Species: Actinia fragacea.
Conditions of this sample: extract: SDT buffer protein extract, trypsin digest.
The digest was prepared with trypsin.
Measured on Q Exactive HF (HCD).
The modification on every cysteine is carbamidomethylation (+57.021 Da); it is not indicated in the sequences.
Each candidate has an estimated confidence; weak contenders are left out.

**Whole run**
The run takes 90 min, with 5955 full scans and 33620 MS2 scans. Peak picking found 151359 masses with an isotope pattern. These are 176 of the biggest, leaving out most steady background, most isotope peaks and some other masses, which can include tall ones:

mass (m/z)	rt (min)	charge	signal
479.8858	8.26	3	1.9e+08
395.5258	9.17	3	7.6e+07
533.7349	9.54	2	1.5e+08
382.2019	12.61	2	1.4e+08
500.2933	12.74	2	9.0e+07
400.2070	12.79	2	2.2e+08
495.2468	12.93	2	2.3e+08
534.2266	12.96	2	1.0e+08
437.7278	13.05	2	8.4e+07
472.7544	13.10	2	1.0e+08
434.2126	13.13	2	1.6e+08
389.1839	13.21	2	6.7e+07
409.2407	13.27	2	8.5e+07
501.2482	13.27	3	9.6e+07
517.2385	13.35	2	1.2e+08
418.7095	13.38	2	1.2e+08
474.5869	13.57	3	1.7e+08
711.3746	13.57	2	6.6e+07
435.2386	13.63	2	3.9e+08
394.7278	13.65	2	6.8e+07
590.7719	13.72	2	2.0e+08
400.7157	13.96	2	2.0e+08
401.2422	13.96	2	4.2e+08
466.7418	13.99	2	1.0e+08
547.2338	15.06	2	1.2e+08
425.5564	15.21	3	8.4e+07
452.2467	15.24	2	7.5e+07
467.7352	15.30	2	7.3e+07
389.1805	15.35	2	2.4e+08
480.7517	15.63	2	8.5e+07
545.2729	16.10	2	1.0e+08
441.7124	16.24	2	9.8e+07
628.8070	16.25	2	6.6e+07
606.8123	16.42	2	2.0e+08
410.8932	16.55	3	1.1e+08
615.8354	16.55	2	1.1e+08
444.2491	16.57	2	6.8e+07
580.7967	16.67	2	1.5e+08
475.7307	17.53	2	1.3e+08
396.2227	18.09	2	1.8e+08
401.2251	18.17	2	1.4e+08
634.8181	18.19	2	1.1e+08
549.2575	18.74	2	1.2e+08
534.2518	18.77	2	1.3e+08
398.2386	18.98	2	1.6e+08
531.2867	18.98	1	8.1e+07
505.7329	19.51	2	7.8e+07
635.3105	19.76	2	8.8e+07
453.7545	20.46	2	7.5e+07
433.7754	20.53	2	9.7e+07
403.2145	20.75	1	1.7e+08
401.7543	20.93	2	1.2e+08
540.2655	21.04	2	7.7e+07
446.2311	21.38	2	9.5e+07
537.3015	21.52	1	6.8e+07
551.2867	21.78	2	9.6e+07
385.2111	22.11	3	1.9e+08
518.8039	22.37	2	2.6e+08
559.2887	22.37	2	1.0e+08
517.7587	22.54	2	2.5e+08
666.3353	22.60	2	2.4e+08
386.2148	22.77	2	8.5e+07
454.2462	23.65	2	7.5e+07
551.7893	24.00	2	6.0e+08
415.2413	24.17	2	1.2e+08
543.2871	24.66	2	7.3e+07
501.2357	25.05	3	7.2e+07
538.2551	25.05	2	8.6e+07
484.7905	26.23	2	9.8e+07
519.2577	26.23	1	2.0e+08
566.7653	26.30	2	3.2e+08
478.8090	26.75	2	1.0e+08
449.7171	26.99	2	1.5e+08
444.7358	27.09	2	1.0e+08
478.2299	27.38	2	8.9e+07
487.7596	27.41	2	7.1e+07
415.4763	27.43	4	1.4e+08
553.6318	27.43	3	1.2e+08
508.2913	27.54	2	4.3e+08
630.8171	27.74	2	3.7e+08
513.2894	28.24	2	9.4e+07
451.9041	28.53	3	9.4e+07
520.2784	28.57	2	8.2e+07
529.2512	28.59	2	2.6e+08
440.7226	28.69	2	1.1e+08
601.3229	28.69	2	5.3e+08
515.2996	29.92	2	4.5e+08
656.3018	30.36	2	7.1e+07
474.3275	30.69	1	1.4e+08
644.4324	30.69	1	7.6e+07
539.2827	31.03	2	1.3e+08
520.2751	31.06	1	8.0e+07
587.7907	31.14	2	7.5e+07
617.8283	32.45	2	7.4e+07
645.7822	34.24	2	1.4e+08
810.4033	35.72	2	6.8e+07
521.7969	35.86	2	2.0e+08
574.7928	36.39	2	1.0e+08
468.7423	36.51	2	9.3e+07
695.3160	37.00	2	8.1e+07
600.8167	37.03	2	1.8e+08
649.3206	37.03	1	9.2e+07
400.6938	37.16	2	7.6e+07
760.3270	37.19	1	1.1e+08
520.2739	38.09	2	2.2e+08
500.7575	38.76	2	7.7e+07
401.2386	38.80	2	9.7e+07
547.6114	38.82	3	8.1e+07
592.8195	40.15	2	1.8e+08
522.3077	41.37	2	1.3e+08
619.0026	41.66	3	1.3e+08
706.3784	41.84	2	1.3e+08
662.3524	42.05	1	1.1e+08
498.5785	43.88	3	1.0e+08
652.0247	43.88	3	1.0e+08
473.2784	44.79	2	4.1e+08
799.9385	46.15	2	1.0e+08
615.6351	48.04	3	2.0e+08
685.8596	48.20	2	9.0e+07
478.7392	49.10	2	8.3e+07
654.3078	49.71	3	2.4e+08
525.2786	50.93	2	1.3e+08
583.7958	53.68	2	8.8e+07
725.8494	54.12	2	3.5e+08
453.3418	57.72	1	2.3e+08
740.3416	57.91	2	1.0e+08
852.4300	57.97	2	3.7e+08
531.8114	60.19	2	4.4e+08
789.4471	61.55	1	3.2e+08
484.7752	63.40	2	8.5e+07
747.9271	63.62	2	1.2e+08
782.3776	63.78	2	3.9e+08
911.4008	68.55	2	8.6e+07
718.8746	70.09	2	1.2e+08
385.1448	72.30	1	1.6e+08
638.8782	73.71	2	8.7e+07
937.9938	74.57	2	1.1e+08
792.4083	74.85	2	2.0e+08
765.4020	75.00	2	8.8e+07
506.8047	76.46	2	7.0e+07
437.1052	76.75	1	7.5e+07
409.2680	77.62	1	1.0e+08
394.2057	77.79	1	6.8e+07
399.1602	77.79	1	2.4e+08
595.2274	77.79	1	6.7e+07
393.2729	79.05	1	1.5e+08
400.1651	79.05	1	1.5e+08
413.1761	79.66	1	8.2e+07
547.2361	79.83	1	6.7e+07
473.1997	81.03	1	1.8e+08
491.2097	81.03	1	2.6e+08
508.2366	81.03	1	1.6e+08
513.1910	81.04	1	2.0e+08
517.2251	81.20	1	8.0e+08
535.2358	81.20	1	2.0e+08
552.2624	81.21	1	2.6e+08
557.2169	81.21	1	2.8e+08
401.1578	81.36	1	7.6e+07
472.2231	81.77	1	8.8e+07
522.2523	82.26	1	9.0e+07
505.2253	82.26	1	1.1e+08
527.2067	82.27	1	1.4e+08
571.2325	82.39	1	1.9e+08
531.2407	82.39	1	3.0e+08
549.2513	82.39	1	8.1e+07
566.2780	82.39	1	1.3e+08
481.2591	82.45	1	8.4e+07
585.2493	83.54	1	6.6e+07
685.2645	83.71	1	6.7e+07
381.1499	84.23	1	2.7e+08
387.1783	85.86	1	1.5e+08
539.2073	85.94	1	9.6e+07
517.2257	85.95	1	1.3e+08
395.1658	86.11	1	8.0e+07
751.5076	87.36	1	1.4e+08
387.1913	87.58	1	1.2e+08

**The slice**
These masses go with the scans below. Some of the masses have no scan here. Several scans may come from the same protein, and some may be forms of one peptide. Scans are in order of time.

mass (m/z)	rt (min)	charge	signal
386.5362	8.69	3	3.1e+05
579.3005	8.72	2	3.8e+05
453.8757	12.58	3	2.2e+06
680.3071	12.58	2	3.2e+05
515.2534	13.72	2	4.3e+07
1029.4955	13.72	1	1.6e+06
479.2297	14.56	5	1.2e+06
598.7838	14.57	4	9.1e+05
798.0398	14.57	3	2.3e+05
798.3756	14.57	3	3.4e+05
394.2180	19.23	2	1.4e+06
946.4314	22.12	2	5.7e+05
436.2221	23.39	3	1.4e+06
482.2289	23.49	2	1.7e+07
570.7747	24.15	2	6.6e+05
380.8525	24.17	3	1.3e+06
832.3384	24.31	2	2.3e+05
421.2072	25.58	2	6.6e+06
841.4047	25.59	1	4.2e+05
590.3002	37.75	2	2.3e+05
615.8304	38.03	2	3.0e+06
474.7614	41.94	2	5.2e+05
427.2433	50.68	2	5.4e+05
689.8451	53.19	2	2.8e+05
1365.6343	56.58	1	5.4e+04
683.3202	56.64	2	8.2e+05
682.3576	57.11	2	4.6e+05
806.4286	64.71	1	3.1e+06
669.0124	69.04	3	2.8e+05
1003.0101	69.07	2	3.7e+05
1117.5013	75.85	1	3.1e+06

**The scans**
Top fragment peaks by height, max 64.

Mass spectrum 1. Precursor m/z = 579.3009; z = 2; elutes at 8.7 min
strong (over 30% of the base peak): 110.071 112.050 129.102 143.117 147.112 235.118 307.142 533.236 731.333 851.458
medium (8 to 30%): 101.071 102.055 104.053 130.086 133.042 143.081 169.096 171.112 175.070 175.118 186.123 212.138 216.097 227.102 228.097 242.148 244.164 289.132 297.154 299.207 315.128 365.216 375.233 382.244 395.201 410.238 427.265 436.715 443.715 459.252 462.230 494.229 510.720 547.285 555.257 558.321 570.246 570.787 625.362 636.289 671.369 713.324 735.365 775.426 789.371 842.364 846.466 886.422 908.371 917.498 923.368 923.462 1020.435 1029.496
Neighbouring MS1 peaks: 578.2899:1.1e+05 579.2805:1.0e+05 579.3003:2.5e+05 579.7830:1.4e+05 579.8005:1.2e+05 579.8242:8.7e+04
Rank 1: KGIQPTPECK
Posterior probability: 99%
Source protein: Cathepsin B-like (LOC116293307, A0A6P8HVF3, Actinia tenebrosa)
What each peak is:
147.11 → y1
307.14 → y2
533.24 → y4
731.33 → y6
1029.50 → y9
186.12 → b2
299.21 → b3
427.27 → b4
625.36 → b6
851.46 → b8
129.10 → y1-H2O
130.09 → y1-NH3
289.13 → y2-H2O
713.32 → y6-H2O
842.36 → y7-NH3
169.10 → b2-NH3
410.24 → b4-NH3
570.79 → prec-NH3++
101.07 → imm(Q)
102.06 → imm(E)
133.04 → imm(C(cam))

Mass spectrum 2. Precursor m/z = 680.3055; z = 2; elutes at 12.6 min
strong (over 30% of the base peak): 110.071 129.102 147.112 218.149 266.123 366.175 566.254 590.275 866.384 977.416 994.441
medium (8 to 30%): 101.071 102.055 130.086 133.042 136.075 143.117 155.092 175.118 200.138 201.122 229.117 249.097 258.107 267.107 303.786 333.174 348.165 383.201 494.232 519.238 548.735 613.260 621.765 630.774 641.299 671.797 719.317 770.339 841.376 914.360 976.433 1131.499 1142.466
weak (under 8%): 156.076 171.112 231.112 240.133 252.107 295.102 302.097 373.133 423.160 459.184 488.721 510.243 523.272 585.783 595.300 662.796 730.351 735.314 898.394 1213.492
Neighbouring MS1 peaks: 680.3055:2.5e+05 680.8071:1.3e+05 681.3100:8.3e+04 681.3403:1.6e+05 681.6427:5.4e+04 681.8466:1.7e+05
Rank 1: VEHQFEAGEDAK
Posterior probability: 90%
Source protein: Alpha-mannosidase (LOC116289045, A0A6P8H8G1, Actinia tenebrosa)
What each peak is:
147.11 → y1
218.15 → y2
333.17 → y3
519.24 → y5
590.28 → y6
719.32 → y7
866.38 → y8
994.44 → y9
1131.50 → y10
566.25 → y10++
630.77 → y11++
229.12 → b2
366.18 → b3
494.23 → b4
641.30 → b5
770.34 → b6
841.38 → b7
898.39 → b8
1142.47 → b10
129.10 → y1-H2O
130.09 → y1-NH3
200.14 → y2-H2O
976.43 → y9-H2O
977.42 → y9-NH3
488.72 → y9-H2O++
621.77 → y11-H2O++
348.17 → b3-H2O
201.12 → a2
671.80 → prec-NH3++
249.10 → internal EH-H2O
258.11 → internal EAG
266.12 → internal HQ
267.11 → internal EH
302.10 → internal GED
373.13 → internal AGED
101.07 → imm(Q)
102.06 → imm(E)
110.07 → imm(H)

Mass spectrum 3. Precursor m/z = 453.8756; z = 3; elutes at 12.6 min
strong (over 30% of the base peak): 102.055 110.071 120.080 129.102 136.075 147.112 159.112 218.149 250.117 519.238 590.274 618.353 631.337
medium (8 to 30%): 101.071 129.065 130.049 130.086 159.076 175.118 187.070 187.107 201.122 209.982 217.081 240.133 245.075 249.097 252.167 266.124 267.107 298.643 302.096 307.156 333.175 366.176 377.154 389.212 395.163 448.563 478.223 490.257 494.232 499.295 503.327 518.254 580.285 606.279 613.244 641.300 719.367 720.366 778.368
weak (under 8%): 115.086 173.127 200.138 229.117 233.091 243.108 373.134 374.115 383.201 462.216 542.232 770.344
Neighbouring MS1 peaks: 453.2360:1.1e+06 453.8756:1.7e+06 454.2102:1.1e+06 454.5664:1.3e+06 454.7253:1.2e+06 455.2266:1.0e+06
The same neutral mass as scan 2, in a different charge state and at about the same time. Shared peaks include scan 2's b4, b5, b6, y1, y2, y3, y5 and y6.
Rank 1: VEHQFEAGEDAK
Posterior probability: 99%
Source protein: Alpha-mannosidase (LOC116289045, A0A6P8H8G1, Actinia tenebrosa)
What each peak is:
147.11 → y1
218.15 → y2
333.18 → y3
462.22 → y4
519.24 → y5
590.27 → y6
229.12 → b2
366.18 → b3
494.23 → b4
641.30 → b5
770.34 → b6
129.10 → y1-H2O
130.09 → y1-NH3
200.14 → y2-H2O
201.12 → a2
302.10 → internal GED
373.13 → internal AGED
377.15 → internal EHQ-H2O
395.16 → internal EHQ
542.23 → internal EHQF
101.07 → imm(Q)
102.06 → imm(E)
110.07 → imm(H)
120.08 → imm(F)

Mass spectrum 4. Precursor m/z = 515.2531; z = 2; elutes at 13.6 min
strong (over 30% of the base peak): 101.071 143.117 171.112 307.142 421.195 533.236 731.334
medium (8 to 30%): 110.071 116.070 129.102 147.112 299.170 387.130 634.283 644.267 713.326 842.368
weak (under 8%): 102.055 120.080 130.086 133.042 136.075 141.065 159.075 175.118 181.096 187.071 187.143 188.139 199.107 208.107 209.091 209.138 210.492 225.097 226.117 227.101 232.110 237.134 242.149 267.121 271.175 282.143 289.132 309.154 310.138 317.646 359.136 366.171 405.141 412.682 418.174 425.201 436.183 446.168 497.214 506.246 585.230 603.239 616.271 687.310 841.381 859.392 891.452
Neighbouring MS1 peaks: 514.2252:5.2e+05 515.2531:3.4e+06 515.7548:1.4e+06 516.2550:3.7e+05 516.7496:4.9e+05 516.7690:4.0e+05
Compared with scan 1, this peptide measures about 128.10 Da lighter. Recurring here: scan 1's y1, y2, y4 and y6. Moved by the same mass: scan 1's b3 to 171.11 (b2 here), b4 to 299.17 (b3 here).
Rank 1: GIQPTPECK
Posterior probability: 99%
Source protein: Cathepsin B-like (LOC116293307, A0A6P8HVF3, Actinia tenebrosa)
What each peak is:
147.11 → y1
307.14 → y2
436.18 → y3
533.24 → y4
267.12 → y4++
634.28 → y5
317.65 → y5++
731.33 → y6
366.17 → y6++
859.39 → y7
171.11 → b2
299.17 → b3
129.10 → y1-H2O
130.09 → y1-NH3
289.13 → y2-H2O
418.17 → y3-H2O
616.27 → y5-H2O
713.33 → y6-H2O
841.38 → y7-H2O
842.37 → y7-NH3
421.20 → y7-H2O++
282.14 → b3-NH3
143.12 → a2
271.18 → a3
506.25 → prec-H2O++
181.10 → internal PT-H2O
199.11 → internal PT
209.09 → internal PE-H2O
226.12 → internal QP
227.10 → internal PE
242.15 → internal IQ
387.13 → internal PEC
425.20 → internal PTPE
585.23 → internal PTPEC
101.07 → imm(Q)
102.06 → imm(E)
133.04 → imm(C(cam))

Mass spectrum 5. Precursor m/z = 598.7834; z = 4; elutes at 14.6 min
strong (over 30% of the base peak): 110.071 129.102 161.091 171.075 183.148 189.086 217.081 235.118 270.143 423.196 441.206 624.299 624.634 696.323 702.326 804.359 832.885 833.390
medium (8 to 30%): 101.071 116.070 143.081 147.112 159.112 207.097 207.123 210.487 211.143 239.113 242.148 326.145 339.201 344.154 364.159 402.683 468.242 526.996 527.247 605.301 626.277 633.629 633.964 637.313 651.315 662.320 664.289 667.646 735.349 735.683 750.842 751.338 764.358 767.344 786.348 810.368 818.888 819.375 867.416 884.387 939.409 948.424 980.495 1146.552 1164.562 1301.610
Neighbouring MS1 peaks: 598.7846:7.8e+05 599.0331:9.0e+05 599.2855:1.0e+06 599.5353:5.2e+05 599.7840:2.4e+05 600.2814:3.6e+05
Rank 1: TSVPIQEHGVQSSTHPEHPHTS
Posterior probability: 90%
Source protein: Alpha-endosulfine-like (LOC116300093, A0A6P8IBL8, Actinia tenebrosa)
What each peak is:
207.10 → y2
344.15 → y3
441.21 → y4
804.36 → y7
402.68 → y7++
750.84 → y14++
819.38 → y15++
702.33 → y19+++
527.00 → y19++++
735.35 → y20+++
764.36 → y21+++
189.09 → b2
651.32 → b18+++
326.15 → y3-H2O
423.20 → y4-H2O
786.35 → y7-H2O
664.29 → y12-NH3++
810.37 → y15-H2O++
939.41 → y17-NH3++
171.08 → b2-H2O
270.14 → b3-H2O
161.09 → a2
183.15 → internal PI-CO
207.12 → internal HP-CO
211.14 → internal PI
235.12 → internal HP
239.11 → internal TH
242.15 → internal IQ
339.20 → internal PIQ
364.16 → internal HPE
468.24 → internal PIQE
605.30 → internal PIQEH
662.32 → internal PIQEHG
101.07 → imm(Q)
110.07 → imm(H)
527.25 → y19++++ M+1
735.68 → y20+++ M+1
751.34 → y14++ M+1

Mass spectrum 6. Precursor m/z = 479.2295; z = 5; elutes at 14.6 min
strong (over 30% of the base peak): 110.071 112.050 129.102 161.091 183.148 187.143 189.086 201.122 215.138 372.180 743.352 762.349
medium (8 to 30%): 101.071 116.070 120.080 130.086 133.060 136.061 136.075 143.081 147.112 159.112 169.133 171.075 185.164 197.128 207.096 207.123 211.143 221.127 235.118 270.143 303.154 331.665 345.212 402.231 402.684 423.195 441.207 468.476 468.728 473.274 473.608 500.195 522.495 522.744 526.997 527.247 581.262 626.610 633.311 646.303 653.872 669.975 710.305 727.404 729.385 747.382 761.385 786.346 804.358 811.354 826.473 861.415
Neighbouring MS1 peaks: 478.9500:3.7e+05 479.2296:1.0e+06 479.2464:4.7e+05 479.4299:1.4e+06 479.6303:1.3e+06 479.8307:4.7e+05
Same neutral mass as scan 5, at another charge and at about the same time. Shared peaks include scan 5's b2, y2, y4, y7 and y7++.
Rank 1: TSVPIQEHGVQSSTHPEHPHTS
Posterior probability: 60%
Competing matches: other, 40%
Source protein: Alpha-endosulfine-like (LOC116300093, A0A6P8IBL8, Actinia tenebrosa), if the peptide is right
What each peak is:
207.10 → y2
441.21 → y4
804.36 → y7
402.68 → y7++
669.98 → y18+++
189.09 → b2
423.20 → y4-H2O
786.35 → y7-H2O
171.08 → b2-H2O
270.14 → b3-H2O
161.09 → a2
101.07 → imm(Q)
110.07 → imm(H)

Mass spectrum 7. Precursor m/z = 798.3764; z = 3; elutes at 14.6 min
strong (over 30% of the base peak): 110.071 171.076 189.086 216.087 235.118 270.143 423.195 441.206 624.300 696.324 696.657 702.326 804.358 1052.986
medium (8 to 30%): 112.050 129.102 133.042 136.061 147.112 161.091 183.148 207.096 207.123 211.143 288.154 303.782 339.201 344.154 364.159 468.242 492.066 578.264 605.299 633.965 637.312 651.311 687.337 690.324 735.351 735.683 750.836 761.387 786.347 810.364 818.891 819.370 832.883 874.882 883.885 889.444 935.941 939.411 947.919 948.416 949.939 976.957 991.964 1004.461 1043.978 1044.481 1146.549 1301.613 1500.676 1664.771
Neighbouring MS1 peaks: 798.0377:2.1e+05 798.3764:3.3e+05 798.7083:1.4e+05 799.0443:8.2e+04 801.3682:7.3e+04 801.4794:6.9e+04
Rank 1: TSVPIQEHGVQSSTHPEHPHTS with an M+1 precursor
Posterior probability: 99%
Source protein: Alpha-endosulfine-like (LOC116300093, A0A6P8IBL8, Actinia tenebrosa)
What each peak is:
207.10 → y2
344.15 → y3
441.21 → y4
578.26 → y5
804.36 → y7
1500.68 → y14
750.84 → y14++
819.37 → y15++
883.89 → y16++
947.92 → y17++
1004.46 → y18++
1052.99 → y19++
702.33 → y19+++
735.35 → y20+++
189.09 → b2
288.15 → b3
423.20 → y4-H2O
786.35 → y7-H2O
810.36 → y15-H2O++
874.88 → y16-H2O++
939.41 → y17-NH3++
1043.98 → y19-H2O++
1044.48 → y19-NH3++
171.08 → b2-H2O
270.14 → b3-H2O
161.09 → a2
183.15 → internal PI-CO
207.12 → internal HP-CO
211.14 → internal PI
235.12 → internal HP
339.20 → internal PIQ
364.16 → internal HPE
468.24 → internal PIQE
605.30 → internal PIQEH
110.07 → imm(H)
735.68 → y20+++ M+1
948.42 → y17++ M+1

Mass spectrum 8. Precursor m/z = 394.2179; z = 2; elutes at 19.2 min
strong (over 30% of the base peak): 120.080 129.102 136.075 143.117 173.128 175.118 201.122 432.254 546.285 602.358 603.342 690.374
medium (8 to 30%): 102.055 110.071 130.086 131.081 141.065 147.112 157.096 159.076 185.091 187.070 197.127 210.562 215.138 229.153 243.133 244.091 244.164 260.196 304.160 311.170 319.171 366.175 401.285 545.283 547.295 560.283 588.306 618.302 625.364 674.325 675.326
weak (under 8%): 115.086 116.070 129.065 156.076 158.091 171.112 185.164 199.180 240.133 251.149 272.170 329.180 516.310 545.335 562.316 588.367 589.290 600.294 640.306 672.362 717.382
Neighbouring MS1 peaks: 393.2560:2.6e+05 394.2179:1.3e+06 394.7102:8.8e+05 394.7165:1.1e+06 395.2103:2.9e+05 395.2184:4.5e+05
Rank 1: PSSDLLR
Posterior probability: 98%
Source protein: Alpha-mannosidase (LOC116289045, A0A6P8H8G1, Actinia tenebrosa)
What each peak is:
175.12 → y1
401.29 → y3
516.31 → y4
603.34 → y5
690.37 → y6
185.09 → b2
158.09 → y1-NH3
672.36 → y6-H2O
157.10 → a2

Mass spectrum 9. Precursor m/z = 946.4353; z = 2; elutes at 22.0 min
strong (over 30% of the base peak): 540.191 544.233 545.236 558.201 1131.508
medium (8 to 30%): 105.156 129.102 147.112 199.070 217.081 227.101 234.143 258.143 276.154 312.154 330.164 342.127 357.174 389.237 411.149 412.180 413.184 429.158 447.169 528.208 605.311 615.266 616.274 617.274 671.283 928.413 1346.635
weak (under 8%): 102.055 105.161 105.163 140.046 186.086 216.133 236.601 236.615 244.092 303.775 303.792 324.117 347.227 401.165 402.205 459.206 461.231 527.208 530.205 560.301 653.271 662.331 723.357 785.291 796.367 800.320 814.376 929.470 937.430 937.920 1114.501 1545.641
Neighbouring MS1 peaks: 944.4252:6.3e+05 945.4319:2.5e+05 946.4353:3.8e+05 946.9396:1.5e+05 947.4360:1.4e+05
Rank 1: STEEVSKPEQDAEDISK
Posterior probability: 85%
Competing matches: other, 15%
Source protein: STE20-like serine/threonine-protein kinase isoform X1 (LOC116304580, A0A6P8IVR7, Actinia tenebrosa)
What each peak is:
147.11 → y1
234.14 → y2
347.23 → y3
662.33 → y6
1131.51 → y10
1346.64 → y12
723.36 → y13++
447.17 → b4
1545.64 → b14
129.10 → y1-H2O
216.13 → y2-H2O
429.16 → b4-H2O
937.43 → prec-H2O++
937.92 → prec-NH3++
102.06 → imm(E)

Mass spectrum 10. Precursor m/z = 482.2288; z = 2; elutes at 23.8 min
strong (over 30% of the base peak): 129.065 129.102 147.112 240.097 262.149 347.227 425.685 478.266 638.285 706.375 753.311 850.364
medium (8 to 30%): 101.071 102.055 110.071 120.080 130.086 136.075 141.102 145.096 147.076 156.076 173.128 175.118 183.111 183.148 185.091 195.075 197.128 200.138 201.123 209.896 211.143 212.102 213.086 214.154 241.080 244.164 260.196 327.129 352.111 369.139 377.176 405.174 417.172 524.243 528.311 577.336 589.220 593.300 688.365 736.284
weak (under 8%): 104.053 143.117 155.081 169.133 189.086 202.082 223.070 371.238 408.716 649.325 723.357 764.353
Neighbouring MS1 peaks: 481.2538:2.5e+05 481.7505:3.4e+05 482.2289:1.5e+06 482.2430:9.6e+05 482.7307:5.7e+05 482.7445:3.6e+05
Rank 1: IPDNFDSR
Posterior probability: 99%
Source protein: Cathepsin B-like (LOC116293307, A0A6P8HVF3, Actinia tenebrosa)
What each peak is:
175.12 → y1
262.15 → y2
377.18 → y3
524.24 → y4
638.29 → y5
753.31 → y6
850.36 → y7
425.69 → y7++
211.14 → b2
736.28 → y6-NH3
417.17 → y7-NH3++
183.15 → a2
327.13 → internal PDN
589.22 → internal PDNFD
120.08 → imm(F)

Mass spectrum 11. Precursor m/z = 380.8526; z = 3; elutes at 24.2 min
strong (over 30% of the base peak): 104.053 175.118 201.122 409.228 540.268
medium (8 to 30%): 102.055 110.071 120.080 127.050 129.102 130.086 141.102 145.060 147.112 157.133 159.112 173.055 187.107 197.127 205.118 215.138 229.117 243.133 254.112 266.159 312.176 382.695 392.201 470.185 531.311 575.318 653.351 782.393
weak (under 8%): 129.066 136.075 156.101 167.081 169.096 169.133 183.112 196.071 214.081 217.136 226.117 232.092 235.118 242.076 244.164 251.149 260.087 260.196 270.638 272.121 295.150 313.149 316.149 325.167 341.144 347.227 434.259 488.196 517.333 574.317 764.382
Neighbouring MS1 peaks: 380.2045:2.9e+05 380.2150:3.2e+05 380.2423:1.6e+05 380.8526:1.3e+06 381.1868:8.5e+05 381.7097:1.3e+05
Rank 1: DGSVEIMPHR
Posterior probability: 99%
Source protein: Alpha-mannosidase (LOC116289045, A0A6P8H8G1, Actinia tenebrosa)
What each peak is:
175.12 → y1
312.18 → y2
409.23 → y3
205.12 → y3++
540.27 → y4
270.64 → y4++
653.35 → y5
782.39 → y6
173.06 → b2
260.09 → b3
488.20 → b5
295.15 → y2-NH3
392.20 → y3-NH3
764.38 → y6-H2O
382.70 → y6-H2O++
242.08 → b3-H2O
341.14 → b4-H2O
470.19 → b5-H2O
145.06 → a2
232.09 → a3
159.11 → internal SV-CO
169.10 → internal SV-H2O
187.11 → internal SV
201.12 → internal VE-CO
215.14 → internal EI-CO
229.12 → internal VE
235.12 → internal PH
243.13 → internal EI
316.15 → internal SVE
102.06 → imm(E)
104.05 → imm(M)
110.07 → imm(H)

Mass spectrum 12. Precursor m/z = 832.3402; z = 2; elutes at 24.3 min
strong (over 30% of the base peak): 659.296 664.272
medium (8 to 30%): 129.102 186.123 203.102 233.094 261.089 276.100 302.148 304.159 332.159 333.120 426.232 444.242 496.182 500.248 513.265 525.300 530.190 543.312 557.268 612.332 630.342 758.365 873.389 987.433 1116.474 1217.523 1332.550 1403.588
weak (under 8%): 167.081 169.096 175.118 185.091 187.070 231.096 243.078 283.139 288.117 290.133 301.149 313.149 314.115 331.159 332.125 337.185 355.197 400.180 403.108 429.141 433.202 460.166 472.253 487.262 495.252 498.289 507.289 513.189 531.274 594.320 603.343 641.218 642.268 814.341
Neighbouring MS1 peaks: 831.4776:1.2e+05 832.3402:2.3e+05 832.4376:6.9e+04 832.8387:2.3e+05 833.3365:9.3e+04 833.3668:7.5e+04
Rank 1: EMADTENDVPEEER
Posterior probability: 99%
Source protein: Uncharacterized protein LOC116297760 (LOC116297760, A0A6P8I283, Actinia tenebrosa)
What each peak is:
175.12 → y1
304.16 → y2
433.20 → y3
659.30 → y5
758.37 → y6
873.39 → y7
987.43 → y8
1116.47 → y9
1217.52 → y10
1332.55 → y11
1403.59 → y12
261.09 → b2
332.13 → b3
642.27 → y5-NH3
243.08 → b2-H2O
314.12 → b3-H2O
429.14 → b4-H2O
530.19 → b5-H2O
233.09 → a2
187.07 → internal AD
203.10 → internal TE-CO
231.10 → internal TE
288.12 → internal ADT
460.17 → internal DTEN

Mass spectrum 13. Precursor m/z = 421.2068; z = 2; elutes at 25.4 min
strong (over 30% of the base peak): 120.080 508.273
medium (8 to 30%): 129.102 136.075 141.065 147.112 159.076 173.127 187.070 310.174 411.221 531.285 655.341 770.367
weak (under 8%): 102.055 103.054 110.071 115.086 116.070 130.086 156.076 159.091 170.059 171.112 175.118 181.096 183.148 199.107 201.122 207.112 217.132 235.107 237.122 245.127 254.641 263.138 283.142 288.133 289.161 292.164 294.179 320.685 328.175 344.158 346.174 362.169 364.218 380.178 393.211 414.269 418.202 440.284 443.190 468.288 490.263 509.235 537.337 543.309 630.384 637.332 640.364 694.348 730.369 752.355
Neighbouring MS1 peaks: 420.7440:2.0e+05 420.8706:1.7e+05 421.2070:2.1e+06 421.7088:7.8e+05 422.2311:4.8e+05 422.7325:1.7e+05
Rank 1: ADFPTYK
Posterior probability: 99%
Source protein: Cathepsin B-like (LOC116293307, A0A6P8HVF3, Actinia tenebrosa)
What each peak is:
147.11 → y1
310.17 → y2
411.22 → y3
508.27 → y4
254.64 → y4++
655.34 → y5
328.18 → y5++
770.37 → y6
187.07 → b2
129.10 → y1-H2O
130.09 → y1-NH3
292.16 → y2-H2O
393.21 → y3-H2O
490.26 → y4-H2O
637.33 → y5-H2O
752.36 → y6-H2O
159.08 → a2
171.11 → internal PT-CO
181.10 → internal PT-H2O
199.11 → internal PT
217.13 → internal FP-CO
245.13 → internal FP
344.16 → internal PTY-H2O
346.17 → internal FPT
362.17 → internal PTY
509.24 → internal FPTY
120.08 → imm(F)
136.08 → imm(Y)

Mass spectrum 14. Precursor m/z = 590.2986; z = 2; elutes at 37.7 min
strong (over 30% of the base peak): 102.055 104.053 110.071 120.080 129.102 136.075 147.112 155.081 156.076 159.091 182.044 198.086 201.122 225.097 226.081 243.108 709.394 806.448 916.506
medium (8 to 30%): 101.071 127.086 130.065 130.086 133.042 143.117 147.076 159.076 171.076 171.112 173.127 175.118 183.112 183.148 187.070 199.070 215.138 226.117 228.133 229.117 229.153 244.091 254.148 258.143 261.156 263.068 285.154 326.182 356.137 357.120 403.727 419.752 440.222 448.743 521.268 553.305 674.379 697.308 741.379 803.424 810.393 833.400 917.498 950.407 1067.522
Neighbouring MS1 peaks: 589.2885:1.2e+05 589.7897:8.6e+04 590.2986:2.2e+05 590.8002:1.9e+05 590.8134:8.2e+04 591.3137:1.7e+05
Rank 1: unknown

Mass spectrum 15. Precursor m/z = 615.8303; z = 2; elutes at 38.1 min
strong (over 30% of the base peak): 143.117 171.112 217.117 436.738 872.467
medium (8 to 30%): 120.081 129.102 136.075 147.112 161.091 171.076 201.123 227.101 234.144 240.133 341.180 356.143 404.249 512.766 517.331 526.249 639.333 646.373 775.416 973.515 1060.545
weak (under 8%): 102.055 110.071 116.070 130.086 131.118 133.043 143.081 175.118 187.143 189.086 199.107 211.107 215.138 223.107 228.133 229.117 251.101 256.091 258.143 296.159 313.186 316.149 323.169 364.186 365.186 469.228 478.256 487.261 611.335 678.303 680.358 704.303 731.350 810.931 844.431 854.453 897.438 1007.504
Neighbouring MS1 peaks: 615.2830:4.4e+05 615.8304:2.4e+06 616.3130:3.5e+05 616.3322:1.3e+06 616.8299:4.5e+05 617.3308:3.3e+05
Rank 1: GISTPEELGISK
Posterior probability: 99%
Source protein: Cytochrome c oxidase subunit 5A, mitochondrial (LOC116286447, A0A6P8GZ86, Actinia tenebrosa)
What each peak is:
147.11 → y1
234.14 → y2
404.25 → y4
517.33 → y5
646.37 → y6
775.42 → y7
872.47 → y8
436.74 → y8++
973.52 → y9
487.26 → y9++
1060.55 → y10
171.11 → b2
258.14 → b3
129.10 → y1-H2O
130.09 → y1-NH3
217.12 → y2-NH3
854.45 → y8-H2O
478.26 → y9-H2O++
240.13 → b3-H2O
341.18 → b4-H2O
143.12 → a2
161.09 → internal ST-CO
171.08 → internal ST-H2O
189.09 → internal ST
199.11 → internal TP
201.12 → internal IS
227.10 → internal PE
356.14 → internal PEE
469.23 → internal PEEL
526.25 → internal PEELG
639.33 → internal PEELGI
102.06 → imm(E)

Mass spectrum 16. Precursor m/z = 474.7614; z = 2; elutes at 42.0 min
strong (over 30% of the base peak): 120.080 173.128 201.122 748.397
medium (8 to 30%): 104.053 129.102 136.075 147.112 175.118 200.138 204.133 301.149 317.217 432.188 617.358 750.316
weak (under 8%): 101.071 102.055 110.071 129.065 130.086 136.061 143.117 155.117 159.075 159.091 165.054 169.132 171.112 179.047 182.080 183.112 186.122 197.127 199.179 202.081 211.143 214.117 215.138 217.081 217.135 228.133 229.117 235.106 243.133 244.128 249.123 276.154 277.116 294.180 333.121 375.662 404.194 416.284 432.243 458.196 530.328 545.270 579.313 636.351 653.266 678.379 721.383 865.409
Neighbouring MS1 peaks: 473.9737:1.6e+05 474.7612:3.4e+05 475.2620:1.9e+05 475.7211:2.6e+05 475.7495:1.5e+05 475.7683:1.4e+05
Rank 1: SLMSNVLGK
Posterior probability: 99%
Source protein: Alpha-mannosidase (LOC116289045, A0A6P8H8G1, Actinia tenebrosa)
What each peak is:
147.11 → y1
204.13 → y2
317.22 → y3
416.28 → y4
530.33 → y5
617.36 → y6
748.40 → y7
201.12 → b2
129.10 → y1-H2O
130.09 → y1-NH3
186.12 → y2-H2O
183.11 → b2-H2O
173.13 → a2
143.12 → internal LG-CO
171.11 → internal LG
202.08 → internal SN
214.12 → internal NV
301.15 → internal SNV
333.12 → internal MSN
432.19 → internal MSNV
104.05 → imm(M)

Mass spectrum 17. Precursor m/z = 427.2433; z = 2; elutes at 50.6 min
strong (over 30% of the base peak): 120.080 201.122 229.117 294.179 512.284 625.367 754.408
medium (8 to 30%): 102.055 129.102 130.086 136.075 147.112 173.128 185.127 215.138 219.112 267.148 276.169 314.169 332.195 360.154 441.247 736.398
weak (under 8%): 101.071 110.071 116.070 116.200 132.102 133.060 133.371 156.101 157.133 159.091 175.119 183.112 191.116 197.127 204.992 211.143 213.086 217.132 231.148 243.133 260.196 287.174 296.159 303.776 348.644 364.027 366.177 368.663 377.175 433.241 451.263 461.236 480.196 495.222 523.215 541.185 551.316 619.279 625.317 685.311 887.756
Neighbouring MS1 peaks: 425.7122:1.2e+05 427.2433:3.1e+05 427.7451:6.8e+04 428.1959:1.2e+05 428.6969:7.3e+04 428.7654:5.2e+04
Rank 1: VEIAFFK
Posterior probability: 99%
Source protein: Alpha-mannosidase (LOC116289045, A0A6P8H8G1, Actinia tenebrosa)
What each peak is:
147.11 → y1
294.18 → y2
441.25 → y3
512.28 → y4
625.37 → y5
754.41 → y6
229.12 → b2
129.10 → y1-H2O
130.09 → y1-NH3
276.17 → y2-H2O
736.40 → y6-H2O
201.12 → a2
157.13 → internal IA-CO
185.13 → internal IA
191.12 → internal AF-CO
215.14 → internal EI-CO
219.11 → internal AF
243.13 → internal EI
296.16 → internal EIA-H2O
314.17 → internal EIA
332.20 → internal IAF
366.18 → internal AFF
461.24 → internal EIAF
102.06 → imm(E)
120.08 → imm(F)

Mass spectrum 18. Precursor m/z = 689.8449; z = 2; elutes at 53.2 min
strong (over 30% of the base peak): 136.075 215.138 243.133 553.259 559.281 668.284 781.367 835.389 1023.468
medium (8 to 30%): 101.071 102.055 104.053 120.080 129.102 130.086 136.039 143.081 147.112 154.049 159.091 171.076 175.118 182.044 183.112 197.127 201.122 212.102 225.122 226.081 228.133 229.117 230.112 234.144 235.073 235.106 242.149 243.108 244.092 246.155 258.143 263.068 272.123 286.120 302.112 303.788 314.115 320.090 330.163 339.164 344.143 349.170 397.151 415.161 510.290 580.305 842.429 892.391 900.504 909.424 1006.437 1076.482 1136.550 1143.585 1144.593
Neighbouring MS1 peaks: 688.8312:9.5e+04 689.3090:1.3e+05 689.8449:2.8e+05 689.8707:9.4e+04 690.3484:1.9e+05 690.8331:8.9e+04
Rank 1: ELLNQLDGFDSK
Posterior probability: 99%
Source protein: 26S proteasome regulatory subunit 4 (LOC116299347, A0A6P8ID21, Actinia tenebrosa)
What each peak is:
147.11 → y1
234.14 → y2
349.17 → y3
553.26 → y5
668.28 → y6
781.37 → y7
909.42 → y8
1023.47 → y9
1136.55 → y10
243.13 → b2
129.10 → y1-H2O
130.09 → y1-NH3
892.39 → y8-NH3
1006.44 → y9-NH3
225.12 → b2-H2O
580.31 → b5-H2O
102.06 → a1
215.14 → a2
201.12 → internal LD-CO
228.13 → internal LN
229.12 → internal LD
242.15 → internal QL
243.11 → internal NQ
101.07 → imm(Q)
120.08 → imm(F)

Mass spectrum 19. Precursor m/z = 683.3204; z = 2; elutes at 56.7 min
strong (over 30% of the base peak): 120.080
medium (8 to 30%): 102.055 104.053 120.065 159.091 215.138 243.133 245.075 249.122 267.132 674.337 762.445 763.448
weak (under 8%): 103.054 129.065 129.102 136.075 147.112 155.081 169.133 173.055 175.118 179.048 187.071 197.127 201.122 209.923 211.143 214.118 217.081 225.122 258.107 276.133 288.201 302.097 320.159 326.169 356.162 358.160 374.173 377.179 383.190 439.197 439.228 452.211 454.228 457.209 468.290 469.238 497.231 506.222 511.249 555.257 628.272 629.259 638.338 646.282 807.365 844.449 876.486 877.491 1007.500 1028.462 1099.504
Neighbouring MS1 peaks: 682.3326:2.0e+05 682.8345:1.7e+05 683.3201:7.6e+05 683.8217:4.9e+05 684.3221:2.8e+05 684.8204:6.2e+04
Rank 1: EIMTNGPVEGAFT
Posterior probability: 99%
Source protein: Cathepsin B-like (LOC116293307, A0A6P8HVF3, Actinia tenebrosa)
What each peak is:
120.07 → y1
267.13 → y2
243.13 → b2
374.17 → b3
646.28 → b6
1028.46 → b10
1099.50 → b11
249.12 → y2-H2O
320.16 → y3-H2O
377.18 → y4-H2O
506.22 → y5-H2O
225.12 → b2-H2O
356.16 → b3-H2O
457.21 → b4-H2O
628.27 → b6-H2O
629.26 → b6-NH3
102.06 → a1
215.14 → a2
129.07 → internal GA
155.08 → internal GP
169.13 → internal PV-CO
187.07 → internal EG
197.13 → internal PV
258.11 → internal EGA
276.13 → internal GAF
326.17 → internal PVE
383.19 → internal GPVE
454.23 → internal PVEGA
104.05 → imm(M)
120.08 → imm(F)

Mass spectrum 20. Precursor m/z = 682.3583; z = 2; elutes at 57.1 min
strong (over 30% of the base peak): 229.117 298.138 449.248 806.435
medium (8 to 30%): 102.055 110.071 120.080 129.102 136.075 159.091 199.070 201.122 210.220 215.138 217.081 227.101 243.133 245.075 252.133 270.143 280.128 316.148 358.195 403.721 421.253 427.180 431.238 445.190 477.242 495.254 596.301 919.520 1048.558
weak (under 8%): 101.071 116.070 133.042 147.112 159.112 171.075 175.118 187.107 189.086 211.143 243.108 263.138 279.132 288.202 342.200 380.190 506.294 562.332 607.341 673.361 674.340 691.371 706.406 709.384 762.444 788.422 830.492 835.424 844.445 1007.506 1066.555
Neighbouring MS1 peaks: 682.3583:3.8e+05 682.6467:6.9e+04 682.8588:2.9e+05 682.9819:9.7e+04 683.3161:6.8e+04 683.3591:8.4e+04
Rank 1: ESVELPLTHPEL
Posterior probability: 99%
Source protein: 26S proteasome regulatory subunit 4 (LOC116299347, A0A6P8ID21, Actinia tenebrosa)
What each peak is:
358.20 → y3
495.25 → y4
596.30 → y5
709.38 → y6
806.44 → y7
403.72 → y7++
919.52 → y8
1048.56 → y9
217.08 → b2
316.15 → b3
445.19 → b4
243.13 → y2-H2O
477.24 → y4-H2O
691.37 → y6-H2O
788.42 → y7-H2O
199.07 → b2-H2O
298.14 → b3-H2O
427.18 → b4-H2O
102.06 → a1
189.09 → a2
159.11 → internal SV-CO
187.11 → internal SV
201.12 → internal VE-CO
211.14 → internal LP
215.14 → internal LT
227.10 → internal PE
229.12 → internal VE
342.20 → internal VEL
449.25 → internal PLTH
110.07 → imm(H)

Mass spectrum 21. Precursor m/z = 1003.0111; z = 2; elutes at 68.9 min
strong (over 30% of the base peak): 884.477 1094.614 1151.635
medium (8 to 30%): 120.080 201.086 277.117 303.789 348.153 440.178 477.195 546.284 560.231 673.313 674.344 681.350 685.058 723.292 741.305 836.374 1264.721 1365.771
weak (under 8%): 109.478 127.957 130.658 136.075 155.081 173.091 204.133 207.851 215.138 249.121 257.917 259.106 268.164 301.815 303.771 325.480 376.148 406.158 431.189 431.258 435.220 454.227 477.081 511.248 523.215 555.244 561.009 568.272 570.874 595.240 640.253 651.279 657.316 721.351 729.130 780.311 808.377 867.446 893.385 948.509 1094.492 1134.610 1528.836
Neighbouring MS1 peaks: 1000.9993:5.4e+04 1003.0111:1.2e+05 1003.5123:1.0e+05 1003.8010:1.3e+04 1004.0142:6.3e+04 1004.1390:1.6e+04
Rank 1: AEFEYTIGPIPIQDNLGK
Posterior probability: 99%
Source protein: Alpha-mannosidase (LOC116289045, A0A6P8H8G1, Actinia tenebrosa)
What each peak is:
204.13 → y2
431.26 → y4
546.28 → y5
674.34 → y6
884.48 → y8
1094.61 → y10
1151.64 → y11
1264.72 → y12
1365.77 → y13
1528.84 → y14
201.09 → b2
348.15 → b3
477.20 → b4
640.25 → b5
741.31 → b6
657.32 → y6-NH3
867.45 → y8-NH3
1134.61 → y11-NH3
723.29 → b6-H2O
836.37 → b7-H2O
173.09 → a2
155.08 → internal GP
215.14 → internal TI
249.12 → internal EF-CO
259.11 → internal EF-H2O
268.16 → internal IGP
277.12 → internal EF
406.16 → internal EFE
435.22 → internal YTIG
440.18 → internal FEY
454.23 → internal PIQD
568.27 → internal PIQDN
681.35 → internal PIQDNL
120.08 → imm(F)
136.08 → imm(Y)

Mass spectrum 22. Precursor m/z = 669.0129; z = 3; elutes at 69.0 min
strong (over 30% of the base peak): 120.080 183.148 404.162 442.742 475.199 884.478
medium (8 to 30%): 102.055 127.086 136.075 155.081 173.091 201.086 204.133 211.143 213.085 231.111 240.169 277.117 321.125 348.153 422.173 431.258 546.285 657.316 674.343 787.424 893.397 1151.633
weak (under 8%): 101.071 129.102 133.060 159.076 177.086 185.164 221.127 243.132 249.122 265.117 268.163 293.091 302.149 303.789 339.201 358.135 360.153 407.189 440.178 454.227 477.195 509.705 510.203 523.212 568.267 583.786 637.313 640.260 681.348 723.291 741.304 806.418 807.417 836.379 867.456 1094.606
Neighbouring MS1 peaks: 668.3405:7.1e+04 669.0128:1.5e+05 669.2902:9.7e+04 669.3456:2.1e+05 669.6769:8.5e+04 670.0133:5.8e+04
The same neutral mass as scan 21, in a different charge state and at about the same time. Recurring here: scan 21's b6, y2, y4, y5, y6, y8, y10 and y11.
Rank 1: AEFEYTIGPIPIQDNLGK
Posterior probability: 99%
Source protein: Alpha-mannosidase (LOC116289045, A0A6P8H8G1, Actinia tenebrosa)
What each peak is:
204.13 → y2
431.26 → y4
546.29 → y5
674.34 → y6
787.42 → y7
884.48 → y8
442.74 → y8++
1094.61 → y10
1151.63 → y11
201.09 → b2
348.15 → b3
477.20 → b4
640.26 → b5
741.30 → b6
129.10 → y1-H2O
657.32 → y6-NH3
867.46 → y8-NH3
723.29 → b6-H2O
836.38 → b7-H2O
893.40 → b8-H2O
173.09 → a2
127.09 → internal GP-CO
155.08 → internal GP
183.15 → internal PI-CO
211.14 → internal PI
249.12 → internal EF-CO
265.12 → internal YT
268.16 → internal IGP
277.12 → internal EF
339.20 → internal PIQ
358.14 → internal QDN
440.18 → internal FEY
454.23 → internal PIQD
568.27 → internal PIQDN
681.35 → internal PIQDNL
101.07 → imm(Q)
102.06 → imm(E)
120.08 → imm(F)
136.08 → imm(Y)

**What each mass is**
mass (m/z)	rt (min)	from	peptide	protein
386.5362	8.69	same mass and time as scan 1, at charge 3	KGIQPTPECK	Cathepsin B-like (A0A6P8HVF3)
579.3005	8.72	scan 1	KGIQPTPECK	Cathepsin B-like (A0A6P8HVF3)
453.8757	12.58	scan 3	VEHQFEAGEDAK	Alpha-mannosidase (A0A6P8H8G1)
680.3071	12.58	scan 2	VEHQFEAGEDAK	Alpha-mannosidase (A0A6P8H8G1)
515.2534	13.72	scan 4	GIQPTPECK	Cathepsin B-like (A0A6P8HVF3)
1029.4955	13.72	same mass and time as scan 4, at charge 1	GIQPTPECK	Cathepsin B-like (A0A6P8HVF3)
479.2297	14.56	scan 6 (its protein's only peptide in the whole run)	TSVPIQEHGVQSSTHPEHPHTS (uncertain)	Alpha-endosulfine-like (A0A6P8IBL8), if the peptide is right (rests on one peptide)
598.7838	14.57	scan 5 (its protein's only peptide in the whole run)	TSVPIQEHGVQSSTHPEHPHTS	Alpha-endosulfine-like (A0A6P8IBL8) (rests on one peptide)
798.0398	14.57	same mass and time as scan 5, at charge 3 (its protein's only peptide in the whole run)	TSVPIQEHGVQSSTHPEHPHTS	Alpha-endosulfine-like (A0A6P8IBL8) (rests on one peptide)
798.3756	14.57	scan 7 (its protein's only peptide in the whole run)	TSVPIQEHGVQSSTHPEHPHTS with an M+1 precursor	Alpha-endosulfine-like (A0A6P8IBL8) (rests on one peptide)
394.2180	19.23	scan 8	PSSDLLR	Alpha-mannosidase (A0A6P8H8G1)
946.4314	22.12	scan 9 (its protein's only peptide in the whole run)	STEEVSKPEQDAEDISK	STE20-like serine/threonine-protein kinase isoform X1 (A0A6P8IVR7) (rests on one peptide)
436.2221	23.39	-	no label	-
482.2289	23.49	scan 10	IPDNFDSR	Cathepsin B-like (A0A6P8HVF3)
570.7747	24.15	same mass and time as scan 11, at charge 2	DGSVEIMPHR	Alpha-mannosidase (A0A6P8H8G1)
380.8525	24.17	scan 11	DGSVEIMPHR	Alpha-mannosidase (A0A6P8H8G1)
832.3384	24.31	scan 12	EMADTENDVPEEER	Uncharacterized protein LOC116297760 (A0A6P8I283)
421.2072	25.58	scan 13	ADFPTYK	Cathepsin B-like (A0A6P8HVF3)
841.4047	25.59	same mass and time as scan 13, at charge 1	ADFPTYK	Cathepsin B-like (A0A6P8HVF3)
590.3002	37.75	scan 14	no label	-
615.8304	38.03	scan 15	GISTPEELGISK	Cytochrome c oxidase subunit 5A, mitochondrial (A0A6P8GZ86)
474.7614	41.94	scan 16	SLMSNVLGK	Alpha-mannosidase (A0A6P8H8G1)
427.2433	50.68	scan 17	VEIAFFK	Alpha-mannosidase (A0A6P8H8G1)
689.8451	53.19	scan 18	ELLNQLDGFDSK	26S proteasome regulatory subunit 4 (A0A6P8ID21)
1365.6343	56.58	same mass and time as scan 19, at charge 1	EIMTNGPVEGAFT	Cathepsin B-like (A0A6P8HVF3)
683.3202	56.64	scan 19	EIMTNGPVEGAFT	Cathepsin B-like (A0A6P8HVF3)
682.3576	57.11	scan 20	ESVELPLTHPEL	26S proteasome regulatory subunit 4 (A0A6P8ID21)
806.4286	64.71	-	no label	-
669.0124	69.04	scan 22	AEFEYTIGPIPIQDNLGK	Alpha-mannosidase (A0A6P8H8G1)
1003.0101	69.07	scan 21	AEFEYTIGPIPIQDNLGK	Alpha-mannosidase (A0A6P8H8G1)
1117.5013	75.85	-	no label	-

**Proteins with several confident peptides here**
- Scans 1, 4, 10, 13 and 19: 5 peptides of Cathepsin B-like (LOC116293307, A0A6P8HVF3, Actinia tenebrosa). These scans cover residues 81-88, 199-208, 242-254 and 257-263 of its 333 residues.
- Scans 2, 3, 8, 11, 16, 17, 21 and 22: 6 peptides of Alpha-mannosidase (LOC116289045, A0A6P8H8G1, Actinia tenebrosa). These scans cover residues 95-101, 400-406, 443-451, 697-714, 793-802 and 906-917 of its 1006 residues.
- Scans 18 and 20: 2 peptides of 26S proteasome regulatory subunit 4 (LOC116299347, A0A6P8ID21, Actinia tenebrosa). These scans cover residues 199-210 and 311-322 of its 440 residues.